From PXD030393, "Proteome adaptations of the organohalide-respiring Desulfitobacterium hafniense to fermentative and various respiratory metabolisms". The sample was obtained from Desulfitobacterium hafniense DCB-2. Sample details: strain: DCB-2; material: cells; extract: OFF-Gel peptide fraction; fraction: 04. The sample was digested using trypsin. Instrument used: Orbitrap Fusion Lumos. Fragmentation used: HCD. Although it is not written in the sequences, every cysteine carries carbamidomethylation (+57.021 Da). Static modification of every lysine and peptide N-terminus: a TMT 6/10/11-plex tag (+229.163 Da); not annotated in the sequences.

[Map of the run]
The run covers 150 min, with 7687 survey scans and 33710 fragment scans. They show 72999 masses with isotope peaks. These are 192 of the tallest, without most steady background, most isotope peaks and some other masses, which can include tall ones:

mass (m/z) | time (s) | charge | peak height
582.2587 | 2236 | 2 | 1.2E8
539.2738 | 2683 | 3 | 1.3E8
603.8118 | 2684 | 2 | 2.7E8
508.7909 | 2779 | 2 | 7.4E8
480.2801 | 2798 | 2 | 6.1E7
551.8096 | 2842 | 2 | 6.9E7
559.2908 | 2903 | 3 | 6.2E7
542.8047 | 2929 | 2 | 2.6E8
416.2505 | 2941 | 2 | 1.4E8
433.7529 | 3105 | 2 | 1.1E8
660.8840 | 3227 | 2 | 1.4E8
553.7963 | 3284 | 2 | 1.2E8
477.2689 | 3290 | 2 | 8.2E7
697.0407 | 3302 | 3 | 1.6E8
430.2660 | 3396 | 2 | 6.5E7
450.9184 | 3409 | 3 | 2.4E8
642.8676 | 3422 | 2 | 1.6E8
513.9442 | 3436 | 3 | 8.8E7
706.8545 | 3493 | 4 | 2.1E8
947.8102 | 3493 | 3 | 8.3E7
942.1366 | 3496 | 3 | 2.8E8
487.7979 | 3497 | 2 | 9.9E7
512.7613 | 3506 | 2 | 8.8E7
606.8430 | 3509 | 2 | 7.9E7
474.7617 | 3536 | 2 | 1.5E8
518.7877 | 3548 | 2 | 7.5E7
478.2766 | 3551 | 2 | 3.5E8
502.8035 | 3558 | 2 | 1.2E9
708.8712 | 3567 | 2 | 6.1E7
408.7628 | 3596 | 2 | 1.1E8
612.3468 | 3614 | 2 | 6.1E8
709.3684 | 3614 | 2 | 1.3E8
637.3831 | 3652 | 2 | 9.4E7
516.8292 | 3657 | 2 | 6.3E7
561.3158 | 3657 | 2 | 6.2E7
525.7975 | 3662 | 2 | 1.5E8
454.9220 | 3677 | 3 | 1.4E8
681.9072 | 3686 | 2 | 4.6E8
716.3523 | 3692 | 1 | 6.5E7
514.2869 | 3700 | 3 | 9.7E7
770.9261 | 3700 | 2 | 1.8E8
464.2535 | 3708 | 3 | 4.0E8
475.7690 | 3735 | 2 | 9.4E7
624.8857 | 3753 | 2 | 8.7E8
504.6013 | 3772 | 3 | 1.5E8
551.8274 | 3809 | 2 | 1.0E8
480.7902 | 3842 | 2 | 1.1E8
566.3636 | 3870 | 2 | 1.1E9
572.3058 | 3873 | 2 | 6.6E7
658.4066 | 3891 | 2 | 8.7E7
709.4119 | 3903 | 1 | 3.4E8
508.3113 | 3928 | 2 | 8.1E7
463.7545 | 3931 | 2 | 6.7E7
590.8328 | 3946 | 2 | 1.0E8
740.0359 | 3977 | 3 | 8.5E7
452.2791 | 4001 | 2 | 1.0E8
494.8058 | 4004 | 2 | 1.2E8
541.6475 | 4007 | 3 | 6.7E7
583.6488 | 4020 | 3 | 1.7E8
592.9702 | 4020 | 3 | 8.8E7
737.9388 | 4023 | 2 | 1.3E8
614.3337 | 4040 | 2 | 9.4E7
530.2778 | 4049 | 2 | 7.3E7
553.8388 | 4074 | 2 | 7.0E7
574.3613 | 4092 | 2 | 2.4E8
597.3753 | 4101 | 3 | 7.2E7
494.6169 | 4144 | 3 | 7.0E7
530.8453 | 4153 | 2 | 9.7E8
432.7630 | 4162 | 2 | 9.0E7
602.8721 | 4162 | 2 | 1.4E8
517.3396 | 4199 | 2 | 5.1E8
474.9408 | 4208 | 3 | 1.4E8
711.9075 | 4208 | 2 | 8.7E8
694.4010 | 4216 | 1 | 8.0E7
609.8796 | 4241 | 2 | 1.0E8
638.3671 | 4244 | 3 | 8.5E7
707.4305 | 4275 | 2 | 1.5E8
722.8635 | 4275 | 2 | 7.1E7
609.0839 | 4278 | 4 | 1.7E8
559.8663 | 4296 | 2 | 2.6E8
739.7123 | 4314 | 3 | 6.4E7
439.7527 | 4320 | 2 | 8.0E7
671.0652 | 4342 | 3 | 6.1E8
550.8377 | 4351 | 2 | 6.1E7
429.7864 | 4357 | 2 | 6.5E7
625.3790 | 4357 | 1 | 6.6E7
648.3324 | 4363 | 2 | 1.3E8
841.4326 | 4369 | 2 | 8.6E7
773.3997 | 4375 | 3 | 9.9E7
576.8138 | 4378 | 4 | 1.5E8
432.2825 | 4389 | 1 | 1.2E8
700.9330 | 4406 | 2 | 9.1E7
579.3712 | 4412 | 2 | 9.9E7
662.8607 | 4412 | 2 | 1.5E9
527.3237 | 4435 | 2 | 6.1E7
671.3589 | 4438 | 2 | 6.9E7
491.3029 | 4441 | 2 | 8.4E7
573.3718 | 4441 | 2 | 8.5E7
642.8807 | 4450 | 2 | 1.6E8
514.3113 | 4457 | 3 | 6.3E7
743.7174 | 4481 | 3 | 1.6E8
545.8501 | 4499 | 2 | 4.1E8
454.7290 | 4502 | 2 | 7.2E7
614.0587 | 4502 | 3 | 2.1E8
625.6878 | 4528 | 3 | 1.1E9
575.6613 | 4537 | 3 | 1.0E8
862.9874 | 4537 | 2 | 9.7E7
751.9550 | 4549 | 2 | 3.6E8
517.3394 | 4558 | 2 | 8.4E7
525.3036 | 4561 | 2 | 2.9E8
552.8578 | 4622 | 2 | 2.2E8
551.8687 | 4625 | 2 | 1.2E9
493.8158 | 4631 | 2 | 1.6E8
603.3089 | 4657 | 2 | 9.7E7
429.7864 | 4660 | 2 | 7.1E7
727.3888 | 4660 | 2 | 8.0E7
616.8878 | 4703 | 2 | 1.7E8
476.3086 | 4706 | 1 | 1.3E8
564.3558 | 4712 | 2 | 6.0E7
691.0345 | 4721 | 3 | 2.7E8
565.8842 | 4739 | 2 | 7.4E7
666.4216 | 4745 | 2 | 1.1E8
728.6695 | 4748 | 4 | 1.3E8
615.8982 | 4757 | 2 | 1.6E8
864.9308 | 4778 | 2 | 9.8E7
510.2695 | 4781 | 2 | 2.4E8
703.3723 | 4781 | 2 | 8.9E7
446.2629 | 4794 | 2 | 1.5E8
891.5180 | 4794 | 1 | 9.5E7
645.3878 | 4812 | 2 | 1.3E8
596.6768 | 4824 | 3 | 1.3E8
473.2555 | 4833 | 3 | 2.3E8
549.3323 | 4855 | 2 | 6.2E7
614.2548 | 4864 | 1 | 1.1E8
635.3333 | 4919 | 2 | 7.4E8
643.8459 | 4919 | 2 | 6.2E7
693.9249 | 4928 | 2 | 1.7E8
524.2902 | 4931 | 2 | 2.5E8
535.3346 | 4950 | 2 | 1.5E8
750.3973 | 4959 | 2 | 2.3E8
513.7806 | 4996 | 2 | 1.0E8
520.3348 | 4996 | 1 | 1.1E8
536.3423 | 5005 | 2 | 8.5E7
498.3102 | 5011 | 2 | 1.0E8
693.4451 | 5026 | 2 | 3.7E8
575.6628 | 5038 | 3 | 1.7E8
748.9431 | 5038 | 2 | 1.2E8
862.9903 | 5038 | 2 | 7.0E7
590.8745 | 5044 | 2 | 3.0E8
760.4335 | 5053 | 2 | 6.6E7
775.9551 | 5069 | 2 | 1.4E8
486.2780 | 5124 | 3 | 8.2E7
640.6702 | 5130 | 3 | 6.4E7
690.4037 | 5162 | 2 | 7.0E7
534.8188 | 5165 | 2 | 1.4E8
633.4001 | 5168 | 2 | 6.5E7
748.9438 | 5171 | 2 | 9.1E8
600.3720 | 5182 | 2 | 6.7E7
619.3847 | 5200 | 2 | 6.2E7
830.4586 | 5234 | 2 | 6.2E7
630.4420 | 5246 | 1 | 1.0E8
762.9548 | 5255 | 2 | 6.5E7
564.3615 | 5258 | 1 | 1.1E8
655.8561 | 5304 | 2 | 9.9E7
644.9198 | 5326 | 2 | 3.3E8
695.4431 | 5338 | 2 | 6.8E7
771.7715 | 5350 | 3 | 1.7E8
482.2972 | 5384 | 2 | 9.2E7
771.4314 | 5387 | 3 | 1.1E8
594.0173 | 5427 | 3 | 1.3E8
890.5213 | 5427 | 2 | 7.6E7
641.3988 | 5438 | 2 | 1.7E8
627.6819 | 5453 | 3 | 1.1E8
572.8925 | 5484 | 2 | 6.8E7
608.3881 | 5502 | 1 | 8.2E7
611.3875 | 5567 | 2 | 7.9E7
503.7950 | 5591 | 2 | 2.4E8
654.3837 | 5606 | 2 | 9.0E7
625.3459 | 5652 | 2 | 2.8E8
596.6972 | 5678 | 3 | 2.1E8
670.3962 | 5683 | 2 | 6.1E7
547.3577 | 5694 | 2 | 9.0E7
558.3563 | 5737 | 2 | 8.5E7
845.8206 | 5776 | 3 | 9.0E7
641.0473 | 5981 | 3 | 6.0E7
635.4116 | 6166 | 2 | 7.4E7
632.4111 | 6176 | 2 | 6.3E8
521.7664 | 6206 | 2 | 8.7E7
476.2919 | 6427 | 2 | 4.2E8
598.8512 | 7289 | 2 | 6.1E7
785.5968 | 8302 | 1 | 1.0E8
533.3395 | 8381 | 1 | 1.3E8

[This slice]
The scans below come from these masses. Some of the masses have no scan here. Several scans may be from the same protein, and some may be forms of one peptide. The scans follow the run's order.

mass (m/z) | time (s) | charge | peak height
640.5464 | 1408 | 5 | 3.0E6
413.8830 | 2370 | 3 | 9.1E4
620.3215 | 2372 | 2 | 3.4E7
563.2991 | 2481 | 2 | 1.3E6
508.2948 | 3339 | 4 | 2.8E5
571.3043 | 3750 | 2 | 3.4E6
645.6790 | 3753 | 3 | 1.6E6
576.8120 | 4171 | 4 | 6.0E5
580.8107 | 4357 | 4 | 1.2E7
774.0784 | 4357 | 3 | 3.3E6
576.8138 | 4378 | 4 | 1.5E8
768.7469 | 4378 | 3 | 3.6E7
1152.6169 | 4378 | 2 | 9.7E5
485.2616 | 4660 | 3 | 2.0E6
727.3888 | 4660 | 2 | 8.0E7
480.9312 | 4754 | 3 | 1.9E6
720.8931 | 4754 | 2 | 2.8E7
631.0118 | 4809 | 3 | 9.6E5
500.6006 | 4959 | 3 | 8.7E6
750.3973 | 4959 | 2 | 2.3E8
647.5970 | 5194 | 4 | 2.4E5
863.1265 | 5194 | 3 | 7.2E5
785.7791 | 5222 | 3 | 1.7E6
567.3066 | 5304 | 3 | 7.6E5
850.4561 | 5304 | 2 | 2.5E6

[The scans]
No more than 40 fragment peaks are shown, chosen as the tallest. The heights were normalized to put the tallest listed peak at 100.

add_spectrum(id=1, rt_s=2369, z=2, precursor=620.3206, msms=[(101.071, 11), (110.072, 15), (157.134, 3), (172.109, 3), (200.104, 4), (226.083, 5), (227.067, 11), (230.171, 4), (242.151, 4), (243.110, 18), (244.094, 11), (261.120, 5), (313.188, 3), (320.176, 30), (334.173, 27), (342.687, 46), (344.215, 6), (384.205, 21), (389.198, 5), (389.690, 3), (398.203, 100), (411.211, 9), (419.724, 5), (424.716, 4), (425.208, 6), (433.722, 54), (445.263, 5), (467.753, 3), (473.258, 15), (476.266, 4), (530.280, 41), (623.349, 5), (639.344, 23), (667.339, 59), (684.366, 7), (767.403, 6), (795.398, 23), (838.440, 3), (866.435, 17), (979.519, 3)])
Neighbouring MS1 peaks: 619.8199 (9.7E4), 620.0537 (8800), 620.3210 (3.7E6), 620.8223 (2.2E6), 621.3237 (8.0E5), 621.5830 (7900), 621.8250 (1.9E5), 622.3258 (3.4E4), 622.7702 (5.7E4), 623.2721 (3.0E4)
What each peak is: 261.120 [y2 +QN]; 344.215 [b1 +N]; 473.258 [b2 +E]; 530.280 [b3 +G]; 667.339 [b4 +H]; 334.173 [b4++]; 795.398 [b5 +Q]; 398.203 [b5++]; 866.435 [b6 +A]; 433.722 [b6++]; 979.519 [b7 +I]; 243.110 [y2-H2O]; 244.094 [y2-NH3]; 389.198 [b5-H2O++]; 389.690 [b5-NH3++]; 424.716 [b6-H2O++]; 425.208 [b6-NH3++]; 445.263 [a2]; 639.344 [a4]; 767.403 [a5]; 838.440 [a6]; 172.109 [internal QA-CO]; 200.104 [internal QA]; 242.151 [internal IQ]; 313.188 [internal QAI]; 101.071 [Q immonium]; 110.072 [H immonium]; 230.171 [intact tag]
Peptide: NEGHQAIQN - 99%

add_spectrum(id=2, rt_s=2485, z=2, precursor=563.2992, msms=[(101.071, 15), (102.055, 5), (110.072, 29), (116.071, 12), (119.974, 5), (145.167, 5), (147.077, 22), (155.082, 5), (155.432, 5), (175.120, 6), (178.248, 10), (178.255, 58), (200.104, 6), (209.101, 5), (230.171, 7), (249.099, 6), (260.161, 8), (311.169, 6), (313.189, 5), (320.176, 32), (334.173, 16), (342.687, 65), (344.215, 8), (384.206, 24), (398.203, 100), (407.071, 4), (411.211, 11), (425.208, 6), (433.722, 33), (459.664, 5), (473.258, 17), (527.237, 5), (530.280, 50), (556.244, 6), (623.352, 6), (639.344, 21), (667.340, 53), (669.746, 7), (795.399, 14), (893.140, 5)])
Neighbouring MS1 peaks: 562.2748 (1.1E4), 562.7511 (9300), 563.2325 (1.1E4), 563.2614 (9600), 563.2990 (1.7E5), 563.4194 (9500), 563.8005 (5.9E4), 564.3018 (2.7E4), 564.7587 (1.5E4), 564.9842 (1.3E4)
Against scan 1, this peptide measures about 114.04 Da lighter. Shared peaks include scan 1's b1, b2, b3, b4, b4++, b5, b5++ and b6++. Moved by the same mass: that scan's y2 to 147.077 (y1 here).
What each peak is: 147.077 [y1 +Q]; 260.161 [y2 +I]; 344.215 [b1 +N]; 473.258 [b2 +E]; 530.280 [b3 +G]; 667.340 [b4 +H]; 334.173 [b4++]; 795.399 [b5 +Q]; 398.203 [b5++]; 433.722 [b6++ +A]; 313.189 [y3-H2O]; 425.208 [b6-NH3++]; 639.344 [a4]; 200.104 [internal QA]; 101.071 [Q immonium]; 102.055 [E immonium]; 110.072 [H immonium]; 230.171 [intact tag]
Peptide: NEGHQAIQ - 99%

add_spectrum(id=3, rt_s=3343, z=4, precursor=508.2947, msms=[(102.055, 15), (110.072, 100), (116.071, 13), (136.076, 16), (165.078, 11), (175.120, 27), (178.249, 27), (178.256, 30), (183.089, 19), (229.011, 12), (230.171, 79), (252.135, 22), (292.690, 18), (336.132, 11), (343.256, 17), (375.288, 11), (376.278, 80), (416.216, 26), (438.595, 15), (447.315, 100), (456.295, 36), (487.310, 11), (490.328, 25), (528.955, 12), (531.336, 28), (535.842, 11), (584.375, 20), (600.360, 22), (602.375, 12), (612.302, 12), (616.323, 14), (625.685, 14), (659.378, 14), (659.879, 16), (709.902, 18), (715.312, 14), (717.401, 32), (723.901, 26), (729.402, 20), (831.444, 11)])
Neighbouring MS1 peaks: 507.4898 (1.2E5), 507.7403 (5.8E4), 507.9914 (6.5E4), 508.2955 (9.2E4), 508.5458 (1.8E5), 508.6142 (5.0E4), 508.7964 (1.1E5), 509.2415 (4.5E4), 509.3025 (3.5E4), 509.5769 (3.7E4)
What each peak is: 376.278 [y1 +K]; 447.315 [y2 +A]; 584.375 [y3 +H]; 292.690 [y3++]; 535.842 [y5++ +KE]; 600.360 [y6++ +E]; 438.595 [y7+++ +N]; 343.256 [b1 +I]; 531.336 [b3 +ST]; 602.375 [b4 +A]; 717.401 [b5 +D]; 831.444 [b6 +N]; 659.378 [b8++ +EK]; 723.901 [b9++ +E]; 487.310 [internal EK]; 102.055 [E immonium]; 110.072 [H immonium]; 230.171 [intact tag]; 659.879 [b8++ M+1]
Peptide: ISTADNEKEHAK - 99%

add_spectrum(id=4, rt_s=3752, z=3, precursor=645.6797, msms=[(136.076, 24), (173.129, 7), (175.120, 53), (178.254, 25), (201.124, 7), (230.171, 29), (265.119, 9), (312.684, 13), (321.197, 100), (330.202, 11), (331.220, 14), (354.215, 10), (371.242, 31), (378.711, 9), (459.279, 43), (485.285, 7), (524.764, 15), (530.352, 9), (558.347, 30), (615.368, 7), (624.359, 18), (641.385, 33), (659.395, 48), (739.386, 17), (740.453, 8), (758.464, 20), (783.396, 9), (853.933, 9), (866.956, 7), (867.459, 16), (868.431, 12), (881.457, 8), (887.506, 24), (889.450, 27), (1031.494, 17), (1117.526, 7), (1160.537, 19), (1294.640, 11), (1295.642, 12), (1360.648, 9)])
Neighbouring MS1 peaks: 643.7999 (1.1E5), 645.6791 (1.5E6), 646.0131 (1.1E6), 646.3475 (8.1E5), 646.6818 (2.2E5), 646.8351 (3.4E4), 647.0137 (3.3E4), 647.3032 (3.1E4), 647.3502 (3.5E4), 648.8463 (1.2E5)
What each peak is: 175.120 [y1 +R]; 371.242 [y3 +PV]; 641.385 [y5 +NR]; 321.197 [y5++]; 378.711 [y6++ +D]; 524.764 [y8++ +YE]; 331.220 [b1 +T]; 459.279 [b2 +Q]; 558.347 [b3 +V]; 659.395 [b4 +T]; 758.464 [b5 +V]; 887.506 [b6 +E]; 1294.640 [b9 +YED]; 354.215 [y3-NH3]; 624.359 [y5-NH3]; 312.684 [y5-NH3++]; 739.386 [y6-NH3]; 868.431 [y7-NH3]; 1031.494 [y8-NH3]; 1160.537 [y9-NH3]; 1360.648 [y11-NH3]; 740.453 [b5-H2O]; 530.352 [a3]; 173.129 [internal VT-CO]; 201.124 [internal VT]; 136.076 [Y immonium]; 230.171 [intact tag]; 1295.642 [b9 M+1]
Peptide: TQVTVEYEDNRPVR - 99%

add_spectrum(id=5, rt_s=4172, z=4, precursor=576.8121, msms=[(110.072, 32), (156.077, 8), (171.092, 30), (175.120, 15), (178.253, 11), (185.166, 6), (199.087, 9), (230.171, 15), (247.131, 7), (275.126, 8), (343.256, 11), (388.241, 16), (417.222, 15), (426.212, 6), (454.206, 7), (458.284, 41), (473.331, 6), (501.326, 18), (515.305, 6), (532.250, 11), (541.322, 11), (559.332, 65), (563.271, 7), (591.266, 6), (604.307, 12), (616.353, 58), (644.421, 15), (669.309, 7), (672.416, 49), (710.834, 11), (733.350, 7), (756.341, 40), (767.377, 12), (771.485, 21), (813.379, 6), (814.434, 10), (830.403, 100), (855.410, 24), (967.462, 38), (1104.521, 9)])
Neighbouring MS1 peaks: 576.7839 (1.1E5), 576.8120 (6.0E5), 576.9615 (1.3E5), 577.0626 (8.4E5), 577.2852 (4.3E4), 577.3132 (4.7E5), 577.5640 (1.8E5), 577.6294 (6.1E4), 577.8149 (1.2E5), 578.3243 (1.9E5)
What each peak is: 175.120 [y1 +R]; 604.307 [y5]; 733.350 [y6 +E]; 830.403 [y7 +P]; 967.462 [y8 +H]; 1104.521 [y9 +H]; 710.834 [y12++ +STQ]; 767.377 [y13++ +I]; 343.256 [b1 +I]; 458.284 [b2 +D]; 559.332 [b3 +T]; 672.416 [b4 +I]; 771.485 [b5 +V]; 813.379 [y7-NH3]; 541.322 [b3-H2O]; 644.421 [a4]; 247.131 [internal HH-CO]; 275.126 [internal HH]; 454.206 [internal STQH]; 110.072 [H immonium]; 230.171 [intact tag]
Peptide: IDTIVISTQHHPEATQER - 99%

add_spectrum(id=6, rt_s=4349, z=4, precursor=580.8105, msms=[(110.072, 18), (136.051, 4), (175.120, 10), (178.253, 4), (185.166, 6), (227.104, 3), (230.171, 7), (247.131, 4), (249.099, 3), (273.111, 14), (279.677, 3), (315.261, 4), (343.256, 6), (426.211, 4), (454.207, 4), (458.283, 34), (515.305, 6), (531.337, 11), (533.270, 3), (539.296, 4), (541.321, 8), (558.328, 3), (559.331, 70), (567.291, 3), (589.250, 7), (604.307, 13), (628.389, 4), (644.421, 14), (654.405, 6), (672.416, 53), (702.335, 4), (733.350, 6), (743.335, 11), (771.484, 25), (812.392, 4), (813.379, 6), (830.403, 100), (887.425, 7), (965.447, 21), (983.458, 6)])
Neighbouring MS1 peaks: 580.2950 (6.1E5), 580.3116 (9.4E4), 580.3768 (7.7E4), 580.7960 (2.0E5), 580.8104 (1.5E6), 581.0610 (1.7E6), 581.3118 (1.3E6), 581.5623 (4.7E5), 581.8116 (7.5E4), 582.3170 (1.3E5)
Compared with scan 5, this peptide measures about 15.99 Da heavier. Shared peaks include scan 5's b2, b3, b4, b5, y1, y5, y6 and y7. Moved by the same mass: that scan's y8 to 983.458.
What each peak is: 175.120 [y1 +R]; 533.270 [y4 +TQE]; 604.307 [y5 +A]; 733.350 [y6 +E]; 830.403 [y7 +P]; 983.458 [y8 +H(ox)]; 343.256 [b1 +I]; 458.283 [b2 +D]; 559.331 [b3 +T]; 672.416 [b4 +I]; 771.484 [b5 +V]; 812.392 [y7-H2O]; 813.379 [y7-NH3]; 965.447 [y8-H2O]; 541.321 [b3-H2O]; 654.405 [b4-H2O]; 315.261 [a1]; 531.337 [a3]; 644.421 [a4]; 227.104 [internal PE]; 454.207 [internal STQH]; 110.072 [H immonium]; 230.171 [intact tag]
Peptide: IDTIVISTQHH(ox)PEATQER - 85%; other - 15%

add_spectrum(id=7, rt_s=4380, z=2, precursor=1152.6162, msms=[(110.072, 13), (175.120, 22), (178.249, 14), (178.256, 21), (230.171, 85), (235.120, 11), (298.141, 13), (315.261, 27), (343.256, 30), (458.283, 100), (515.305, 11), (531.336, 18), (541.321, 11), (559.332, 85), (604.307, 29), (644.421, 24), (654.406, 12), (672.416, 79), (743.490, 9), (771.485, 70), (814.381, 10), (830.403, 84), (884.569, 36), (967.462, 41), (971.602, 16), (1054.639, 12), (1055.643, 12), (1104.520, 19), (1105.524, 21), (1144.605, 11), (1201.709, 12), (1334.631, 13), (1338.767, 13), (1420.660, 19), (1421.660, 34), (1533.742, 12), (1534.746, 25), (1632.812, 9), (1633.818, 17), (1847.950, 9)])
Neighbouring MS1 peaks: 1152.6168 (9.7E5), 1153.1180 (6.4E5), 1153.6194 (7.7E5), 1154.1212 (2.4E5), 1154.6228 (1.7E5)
The same neutral mass as scan 5, in a different charge state, but 3 min later. Recurring here: that scan's b3, b4, b5, y1, y5, y7, y8 and y9.
What each peak is: 175.120 [y1 +R]; 604.307 [y5]; 830.403 [y7 +PE]; 967.462 [y8 +H]; 1104.520 [y9 +H]; 1420.660 [y12 +STQ]; 1533.742 [y13 +I]; 1632.812 [y14 +V]; 343.256 [b1 +I]; 458.283 [b2 +D]; 559.332 [b3 +T]; 672.416 [b4 +I]; 771.485 [b5 +V]; 884.569 [b6 +I]; 971.602 [b7 +S]; 541.321 [b3-H2O]; 654.406 [b4-H2O]; 1054.639 [b8-H2O]; 315.261 [a1]; 531.336 [a3]; 644.421 [a4]; 743.490 [a5]; 235.120 [internal HP]; 298.141 [internal PEA]; 110.072 [H immonium]; 230.171 [intact tag]; 1055.643 [b8-H2O M+1]; 1105.524 [y9 M+1]; 1633.818 [y14 M+1]
Peptide: IDTIVISTQHHPEATQER - 99%

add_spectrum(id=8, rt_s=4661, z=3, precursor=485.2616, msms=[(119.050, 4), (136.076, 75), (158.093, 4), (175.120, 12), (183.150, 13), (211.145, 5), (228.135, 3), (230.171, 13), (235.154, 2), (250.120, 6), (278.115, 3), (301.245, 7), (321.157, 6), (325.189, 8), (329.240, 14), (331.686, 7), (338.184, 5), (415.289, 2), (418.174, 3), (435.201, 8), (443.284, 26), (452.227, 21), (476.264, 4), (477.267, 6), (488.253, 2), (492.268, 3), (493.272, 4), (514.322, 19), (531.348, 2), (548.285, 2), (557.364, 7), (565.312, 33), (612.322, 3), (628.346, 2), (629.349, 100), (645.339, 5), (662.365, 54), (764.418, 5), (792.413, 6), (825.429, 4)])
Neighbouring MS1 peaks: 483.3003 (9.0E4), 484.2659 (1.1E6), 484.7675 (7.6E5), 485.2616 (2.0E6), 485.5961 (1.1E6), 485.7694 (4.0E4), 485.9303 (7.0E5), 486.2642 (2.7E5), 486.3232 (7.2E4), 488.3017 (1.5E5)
What each peak is: 175.120 [y1 +R]; 338.184 [y2 +Y]; 452.227 [y3 +N]; 565.312 [y4 +L]; 662.365 [y5 +P]; 331.686 [y5++]; 825.429 [y6 +Y]; 329.240 [b1 +V]; 443.284 [b2 +N]; 514.322 [b3 +A]; 629.349 [b4 +D]; 792.413 [b5 +Y]; 158.093 [y1-NH3]; 321.157 [y2-NH3]; 435.201 [y3-NH3]; 548.285 [y4-NH3]; 645.339 [y5-NH3]; 612.322 [b4-NH3]; 301.245 [a1]; 415.289 [a2]; 764.418 [a5]; 183.150 [internal PL-CO]; 211.145 [internal PL]; 228.135 [internal LN]; 250.120 [internal NY-CO]; 278.115 [internal NY]; 325.189 [internal PLN]; 488.253 [internal YPLN]; 136.076 [Y immonium]; 230.171 [intact tag]
Peptide: VNADYPLNYR - 99%

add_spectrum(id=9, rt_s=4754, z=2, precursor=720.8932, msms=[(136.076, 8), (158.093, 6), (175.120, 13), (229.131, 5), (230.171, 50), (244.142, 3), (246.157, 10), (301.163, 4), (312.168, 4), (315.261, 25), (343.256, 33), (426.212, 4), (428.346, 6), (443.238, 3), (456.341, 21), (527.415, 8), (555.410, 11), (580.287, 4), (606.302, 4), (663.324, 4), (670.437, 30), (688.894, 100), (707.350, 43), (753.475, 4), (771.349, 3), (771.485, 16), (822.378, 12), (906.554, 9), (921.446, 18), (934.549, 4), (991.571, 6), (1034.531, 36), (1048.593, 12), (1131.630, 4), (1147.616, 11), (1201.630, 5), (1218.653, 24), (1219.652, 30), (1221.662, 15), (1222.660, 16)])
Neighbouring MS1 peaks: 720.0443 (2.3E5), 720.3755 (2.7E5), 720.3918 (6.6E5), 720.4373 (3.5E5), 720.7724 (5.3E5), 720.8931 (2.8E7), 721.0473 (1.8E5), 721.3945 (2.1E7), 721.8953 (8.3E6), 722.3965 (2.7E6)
What each peak is: 175.120 [y1 +R]; 246.157 [y2 +A]; 771.349 [y7]; 343.256 [b1 +I]; 456.341 [b2 +I]; 555.410 [b3 +V]; 670.437 [b4 +D]; 771.485 [b5 +T]; 934.549 [b6 +Y]; 991.571 [b7 +G]; 1048.593 [b8 +G]; 158.093 [y1-NH3]; 229.131 [y2-NH3]; 443.238 [y5-CH4SO]; 606.302 [y6-CH4SO]; 707.350 [y7-CH4SO]; 822.378 [y8-CH4SO]; 921.446 [y9-CH4SO]; 1034.531 [y10-CH4SO]; 753.475 [b5-H2O]; 1131.630 [b9-CH4SO]; 315.261 [a1]; 428.346 [a2]; 527.415 [a3]; 906.554 [a6]; 688.894 [parent-CH4SO++]; 136.076 [Y immonium]; 230.171 [intact tag]
Peptide: IIVDTYGGM(ox)AR - 99%

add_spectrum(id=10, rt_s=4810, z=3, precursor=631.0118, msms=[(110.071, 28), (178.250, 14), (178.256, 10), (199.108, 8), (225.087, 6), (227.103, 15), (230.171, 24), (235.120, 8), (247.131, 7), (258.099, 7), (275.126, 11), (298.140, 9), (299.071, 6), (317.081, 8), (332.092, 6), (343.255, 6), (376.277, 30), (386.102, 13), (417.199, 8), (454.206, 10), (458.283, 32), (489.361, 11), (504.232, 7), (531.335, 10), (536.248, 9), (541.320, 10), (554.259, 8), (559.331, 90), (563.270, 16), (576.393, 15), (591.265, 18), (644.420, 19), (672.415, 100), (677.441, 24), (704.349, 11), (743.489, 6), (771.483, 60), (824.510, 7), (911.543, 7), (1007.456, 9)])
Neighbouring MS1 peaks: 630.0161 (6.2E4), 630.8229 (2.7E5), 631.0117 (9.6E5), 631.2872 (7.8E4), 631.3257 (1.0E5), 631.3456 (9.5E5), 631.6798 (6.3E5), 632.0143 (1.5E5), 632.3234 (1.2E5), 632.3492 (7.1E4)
Relative to scan 7, the neutral mass is about 413.20 Da lighter. Shared peaks include scan 7's b1, b2, b3, b4 and b5. Moved by the same mass: scan 7's y7 to 417.199 (y4 here), y8 to 554.259 (y5 here), y12 to 1007.456 (y9 here).
What each peak is: 417.199 [y4]; 554.259 [y5 +H]; 1007.456 [y9]; 504.232 [y9++]; 343.255 [b1 +I]; 458.283 [b2 +D]; 559.331 [b3 +T]; 672.415 [b4 +I]; 771.483 [b5 +V]; 536.248 [y5-H2O]; 541.320 [b3-H2O]; 531.335 [a3]; 644.420 [a4]; 743.489 [a5]; 199.108 [internal PE-CO]; 227.103 [internal PE]; 235.120 [internal HP]; 247.131 [internal HH-CO]; 275.126 [internal HH]; 298.140 [internal PEA]; 454.206 [internal STQH]; 110.071 [H immonium]; 230.171 [intact tag]
Peptide: IDTIVISTQHHPEAT - 99%

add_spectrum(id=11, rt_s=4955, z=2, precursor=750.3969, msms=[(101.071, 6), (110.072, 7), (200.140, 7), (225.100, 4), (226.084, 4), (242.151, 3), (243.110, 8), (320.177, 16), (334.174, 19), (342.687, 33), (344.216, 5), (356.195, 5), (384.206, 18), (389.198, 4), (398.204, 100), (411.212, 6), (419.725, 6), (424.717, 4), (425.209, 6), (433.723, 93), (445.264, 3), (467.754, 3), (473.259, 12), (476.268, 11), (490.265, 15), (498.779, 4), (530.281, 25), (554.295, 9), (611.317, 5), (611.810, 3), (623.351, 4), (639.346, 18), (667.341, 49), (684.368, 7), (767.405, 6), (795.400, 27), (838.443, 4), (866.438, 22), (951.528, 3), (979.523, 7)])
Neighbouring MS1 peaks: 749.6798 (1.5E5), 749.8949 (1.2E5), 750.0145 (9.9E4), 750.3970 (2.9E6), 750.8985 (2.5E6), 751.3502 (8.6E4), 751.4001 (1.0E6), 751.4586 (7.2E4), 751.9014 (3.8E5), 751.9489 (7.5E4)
Relative to scan 1, this peptide measures about 260.15 Da heavier. The peaks in common include that scan's b2, b3, b4, b5, b5++, b6, b6++ and b7.
What each peak is: 344.216 [b1 +N]; 473.259 [b2 +E]; 530.281 [b3 +G]; 667.341 [b4 +H]; 795.400 [b5 +Q]; 398.204 [b5++]; 866.438 [b6 +A]; 433.723 [b6++]; 979.523 [b7 +I]; 490.265 [b7++]; 554.295 [b8++ +Q]; 611.317 [b9++ +N]; 389.198 [b5-H2O++]; 424.717 [b6-H2O++]; 425.209 [b6-NH3++]; 445.264 [a2]; 639.346 [a4]; 767.405 [a5]; 838.443 [a6]; 951.528 [a7]; 242.151 [internal IQ]; 243.110 [internal QN]; 356.195 [internal IQN]; 101.071 [Q immonium]; 110.072 [H immonium]
Peptide: NEGHQAIQNIF - 99%

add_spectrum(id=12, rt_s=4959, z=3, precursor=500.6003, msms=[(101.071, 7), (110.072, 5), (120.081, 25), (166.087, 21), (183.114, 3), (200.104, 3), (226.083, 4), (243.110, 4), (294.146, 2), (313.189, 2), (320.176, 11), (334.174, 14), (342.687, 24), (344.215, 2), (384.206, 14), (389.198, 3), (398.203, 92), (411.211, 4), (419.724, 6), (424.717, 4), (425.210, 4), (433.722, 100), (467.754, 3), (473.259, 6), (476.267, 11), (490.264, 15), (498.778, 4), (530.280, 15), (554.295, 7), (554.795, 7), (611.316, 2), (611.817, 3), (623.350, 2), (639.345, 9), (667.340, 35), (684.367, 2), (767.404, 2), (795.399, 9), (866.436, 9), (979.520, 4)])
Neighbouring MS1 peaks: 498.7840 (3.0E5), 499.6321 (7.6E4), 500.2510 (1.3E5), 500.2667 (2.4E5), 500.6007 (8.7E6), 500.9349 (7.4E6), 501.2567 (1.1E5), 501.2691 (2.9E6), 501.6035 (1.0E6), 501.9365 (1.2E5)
The same neutral mass as scan 11, at another charge and at about the same time. The peaks in common include that scan's b5, b5++, b6, b6++, b7, b7++, b8++ and b9++.
What each peak is: 166.087 [y1 +F]; 344.215 [b1 +N]; 473.259 [b2 +E]; 530.280 [b3 +G]; 667.340 [b4 +H]; 334.174 [b4++]; 795.399 [b5 +Q]; 398.203 [b5++]; 866.436 [b6 +A]; 433.722 [b6++]; 979.520 [b7 +I]; 490.264 [b7++]; 554.295 [b8++ +Q]; 611.316 [b9++ +N]; 389.198 [b5-H2O++]; 424.717 [b6-H2O++]; 425.210 [b6-NH3++]; 639.345 [a4]; 767.404 [a5]; 200.104 [internal QA]; 243.110 [internal QN]; 313.189 [internal QAI]; 101.071 [Q immonium]; 110.072 [H immonium]; 120.081 [F immonium]; 554.795 [b8++ M+1]; 611.817 [b9++ M+1]
Peptide: NEGHQAIQNIF - 99%

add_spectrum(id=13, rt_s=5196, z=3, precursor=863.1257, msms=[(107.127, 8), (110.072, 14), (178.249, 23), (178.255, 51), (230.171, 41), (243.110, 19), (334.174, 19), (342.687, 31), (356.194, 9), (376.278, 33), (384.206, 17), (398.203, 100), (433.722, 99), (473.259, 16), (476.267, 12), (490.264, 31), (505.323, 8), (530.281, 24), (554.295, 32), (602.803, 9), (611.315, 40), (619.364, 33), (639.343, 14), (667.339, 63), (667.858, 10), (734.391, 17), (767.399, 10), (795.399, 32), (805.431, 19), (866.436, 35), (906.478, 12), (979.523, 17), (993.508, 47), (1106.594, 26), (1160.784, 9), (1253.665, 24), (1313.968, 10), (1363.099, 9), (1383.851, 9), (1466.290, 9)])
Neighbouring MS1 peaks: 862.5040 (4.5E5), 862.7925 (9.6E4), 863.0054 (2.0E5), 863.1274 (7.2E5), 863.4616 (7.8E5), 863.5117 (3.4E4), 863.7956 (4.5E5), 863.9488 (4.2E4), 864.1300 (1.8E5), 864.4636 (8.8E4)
Relative to scan 11, the neutral mass is about 1087.58 Da heavier. Recurring here: scan 11's b5, b5++, b6, b6++, b7, b7++, b8++ and b9++.
What each peak is: 376.278 [y1 +K]; 505.323 [y2 +E]; 619.364 [y3 +N]; 734.391 [y4 +D]; 805.431 [y5 +A]; 906.478 [y6 +T]; 993.508 [y7 +S]; 1106.594 [y8 +I]; 1253.665 [y9 +F]; 473.259 [b2 +NE]; 530.281 [b3 +G]; 667.339 [b4 +H]; 334.174 [b4++]; 795.399 [b5 +Q]; 398.203 [b5++]; 866.436 [b6 +A]; 433.722 [b6++]; 979.523 [b7 +I]; 490.264 [b7++]; 554.295 [b8++ +Q]; 611.315 [b9++ +N]; 667.858 [b10++ +I]; 602.803 [b9-NH3++]; 639.343 [a4]; 767.399 [a5]; 243.110 [internal QN]; 356.194 [internal IQN]; 110.072 [H immonium]; 230.171 [intact tag]
Peptide: NEGHQAIQNIFISTADNEK - 99%

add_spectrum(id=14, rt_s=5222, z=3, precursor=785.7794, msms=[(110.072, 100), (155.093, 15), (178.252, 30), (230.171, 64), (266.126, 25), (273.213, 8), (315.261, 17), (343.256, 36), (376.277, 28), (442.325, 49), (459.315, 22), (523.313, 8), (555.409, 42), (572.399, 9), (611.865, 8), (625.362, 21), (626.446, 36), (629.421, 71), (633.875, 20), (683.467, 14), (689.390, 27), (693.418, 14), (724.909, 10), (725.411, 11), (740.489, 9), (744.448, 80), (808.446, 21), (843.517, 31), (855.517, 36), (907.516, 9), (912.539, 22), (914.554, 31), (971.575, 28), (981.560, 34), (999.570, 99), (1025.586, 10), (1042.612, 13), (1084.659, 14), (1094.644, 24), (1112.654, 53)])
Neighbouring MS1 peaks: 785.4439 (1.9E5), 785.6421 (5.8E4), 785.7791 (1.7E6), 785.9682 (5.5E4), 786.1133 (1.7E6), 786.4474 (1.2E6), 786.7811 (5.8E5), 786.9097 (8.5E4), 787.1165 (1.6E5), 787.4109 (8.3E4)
What each peak is: 376.277 [y1 +K]; 523.313 [y2 +M(ox)]; 693.418 [y4 +GL]; 808.446 [y5 +N(deam)]; 907.516 [y6 +V]; 343.256 [b1 +L]; 442.325 [b2 +V]; 555.409 [b3 +I]; 626.446 [b4 +A]; 683.467 [b5 +G]; 740.489 [b6 +G]; 855.517 [b7 +D]; 912.539 [b8 +G]; 999.570 [b9 +S]; 1112.654 [b10 +I]; 625.362 [b11++ +H]; 689.390 [b12++ +Q]; 724.909 [b13++ +A]; 459.315 [y2-CH4SO]; 572.399 [y3-CH4SO]; 629.421 [y4-CH4SO]; 744.448 [y5-CH4SO]; 843.517 [y6-CH4SO]; 914.554 [y7-CH4SO]; 1042.612 [y8-CH4SO]; 981.560 [b9-H2O]; 1094.644 [b10-H2O]; 315.261 [a1]; 971.575 [a9]; 1084.659 [a10]; 266.126 [internal HQ]; 110.072 [H immonium]; 230.171 [intact tag]; 725.411 [b13++ M+1]
Peptide: LVIAGGDGSIHQAVN(deam)GLM(ox)K - 99%

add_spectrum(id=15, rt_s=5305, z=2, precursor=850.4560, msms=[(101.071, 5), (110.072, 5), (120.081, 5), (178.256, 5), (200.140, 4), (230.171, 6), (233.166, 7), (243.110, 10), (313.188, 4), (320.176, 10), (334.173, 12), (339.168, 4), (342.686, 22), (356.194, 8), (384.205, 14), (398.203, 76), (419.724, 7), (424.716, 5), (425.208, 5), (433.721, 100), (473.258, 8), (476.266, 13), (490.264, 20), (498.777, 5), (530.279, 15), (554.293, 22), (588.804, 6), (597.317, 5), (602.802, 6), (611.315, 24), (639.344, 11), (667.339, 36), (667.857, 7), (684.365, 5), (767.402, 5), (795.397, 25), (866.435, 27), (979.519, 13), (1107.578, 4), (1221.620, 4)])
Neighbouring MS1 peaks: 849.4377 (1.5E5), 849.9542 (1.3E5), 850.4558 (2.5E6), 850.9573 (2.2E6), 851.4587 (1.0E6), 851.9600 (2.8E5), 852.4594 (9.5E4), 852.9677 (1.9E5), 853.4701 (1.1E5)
Against scan 11, this peptide measures about 200.12 Da heavier. Recurring here: that scan's b4, b5, b6, b6++, b7, b7++, b8++ and b9++.
What each peak is: 473.258 [b2 +NE]; 530.279 [b3 +G]; 667.339 [b4 +H]; 795.397 [b5 +Q]; 866.435 [b6 +A]; 433.721 [b6++]; 979.519 [b7 +I]; 490.264 [b7++]; 1107.578 [b8 +Q]; 554.293 [b8++]; 1221.620 [b9 +N]; 611.315 [b9++]; 667.857 [b10++ +I]; 424.716 [b6-H2O++]; 425.208 [b6-NH3++]; 602.802 [b9-NH3++]; 639.344 [a4]; 767.402 [a5]; 243.110 [internal QN]; 313.188 [internal QAI]; 356.194 [internal IQN]; 101.071 [Q immonium]; 110.072 [H immonium]; 120.081 [F immonium]; 230.171 [intact tag]
Peptide: NEGHQAIQNIFIS - 99%

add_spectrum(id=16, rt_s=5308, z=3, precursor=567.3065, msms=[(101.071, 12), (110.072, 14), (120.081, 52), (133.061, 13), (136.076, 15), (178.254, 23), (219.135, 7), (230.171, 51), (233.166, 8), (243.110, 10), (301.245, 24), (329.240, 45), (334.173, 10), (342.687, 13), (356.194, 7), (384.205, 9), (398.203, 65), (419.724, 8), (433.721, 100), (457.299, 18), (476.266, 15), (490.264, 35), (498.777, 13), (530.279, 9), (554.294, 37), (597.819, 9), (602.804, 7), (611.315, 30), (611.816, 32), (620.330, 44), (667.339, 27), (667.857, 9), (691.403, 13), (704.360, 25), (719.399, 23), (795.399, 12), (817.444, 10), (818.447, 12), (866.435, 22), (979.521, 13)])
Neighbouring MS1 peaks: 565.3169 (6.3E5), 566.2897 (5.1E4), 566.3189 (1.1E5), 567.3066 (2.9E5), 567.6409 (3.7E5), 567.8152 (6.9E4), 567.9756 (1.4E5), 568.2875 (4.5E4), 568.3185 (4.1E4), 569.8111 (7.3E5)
The same neutral mass as scan 15, at another charge and at about the same time. Recurring here: that scan's b5, b6, b6++, b7, b7++, b8++, b9++ and b10++.
What each peak is: 219.135 [y2 +IS]; 530.279 [b3 +NEG]; 667.339 [b4 +H]; 334.173 [b4++]; 795.399 [b5 +Q]; 398.203 [b5++]; 866.435 [b6 +A]; 433.721 [b6++]; 979.521 [b7 +I]; 490.264 [b7++]; 554.294 [b8++ +Q]; 611.315 [b9++ +N]; 667.857 [b10++ +I]; 704.360 [y6-NH3]; 817.444 [y7-NH3]; 602.804 [b9-NH3++]; 243.110 [internal QN]; 356.194 [internal IQN]; 101.071 [Q immonium]; 110.072 [H immonium]; 120.081 [F immonium]; 230.171 [intact tag]; 611.816 [b9++ M+1]
Peptide: NEGHQAIQNIFIS - 99%

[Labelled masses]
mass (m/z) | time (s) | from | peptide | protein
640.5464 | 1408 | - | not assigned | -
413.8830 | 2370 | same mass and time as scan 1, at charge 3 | NEGHQAIQN | Rubrerythrin (B8G1S6)
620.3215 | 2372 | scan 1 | NEGHQAIQN | Rubrerythrin (B8G1S6)
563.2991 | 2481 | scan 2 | NEGHQAIQ | Rubrerythrin (B8G1S6)
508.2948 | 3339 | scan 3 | ISTADNEKEHAK | Rubrerythrin (B8G1S6)
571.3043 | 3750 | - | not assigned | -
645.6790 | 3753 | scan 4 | TQVTVEYEDNRPVR | metK
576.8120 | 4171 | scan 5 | IDTIVISTQHHPEATQER | metK
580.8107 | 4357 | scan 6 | IDTIVISTQHH(ox)PEATQER | metK
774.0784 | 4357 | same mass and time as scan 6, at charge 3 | IDTIVISTQHH(ox)PEATQER | metK
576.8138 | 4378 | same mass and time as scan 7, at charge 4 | IDTIVISTQHHPEATQER | metK
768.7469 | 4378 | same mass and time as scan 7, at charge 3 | IDTIVISTQHHPEATQER | metK
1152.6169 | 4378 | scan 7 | IDTIVISTQHHPEATQER | metK
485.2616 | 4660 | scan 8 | VNADYPLNYR | Rubrerythrin (B8G1S6)
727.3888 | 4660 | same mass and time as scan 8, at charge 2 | VNADYPLNYR | Rubrerythrin (B8G1S6)
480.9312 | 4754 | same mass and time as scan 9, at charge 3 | IIVDTYGGM(ox)AR | metK
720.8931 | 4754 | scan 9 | IIVDTYGGM(ox)AR | metK
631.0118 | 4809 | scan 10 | IDTIVISTQHHPEAT | metK
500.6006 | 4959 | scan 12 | NEGHQAIQNIF | Rubrerythrin (B8G1S6)
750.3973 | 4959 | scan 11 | NEGHQAIQNIF | Rubrerythrin (B8G1S6)
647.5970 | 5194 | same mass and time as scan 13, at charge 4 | NEGHQAIQNIFISTADNEK | Rubrerythrin (B8G1S6)
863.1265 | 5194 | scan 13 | NEGHQAIQNIFISTADNEK | Rubrerythrin (B8G1S6)
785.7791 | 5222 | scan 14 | LVIAGGDGSIHQAVN(deam)GLM(ox)K | Diacylglycerol kinase catalytic region (B8FTI7)
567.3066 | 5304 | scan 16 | NEGHQAIQNIFIS | Rubrerythrin (B8G1S6)
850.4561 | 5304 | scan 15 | NEGHQAIQNIFIS | Rubrerythrin (B8G1S6)

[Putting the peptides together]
- Scans 1, 2, 3, 8, 11, 12, 13, 15 and 16: 7 peptides of Rubrerythrin (Dhaf_0382, B8G1S6). These scans cover residues 35-57 and 76-85 of its 194 residues.
- Scans 4, 5, 6, 7, 9 and 10: 4 peptides of S-adenosylmethionine synthase (metK, B8FSB9). These scans cover residues 178-209 and 258-268 of its 396 residues.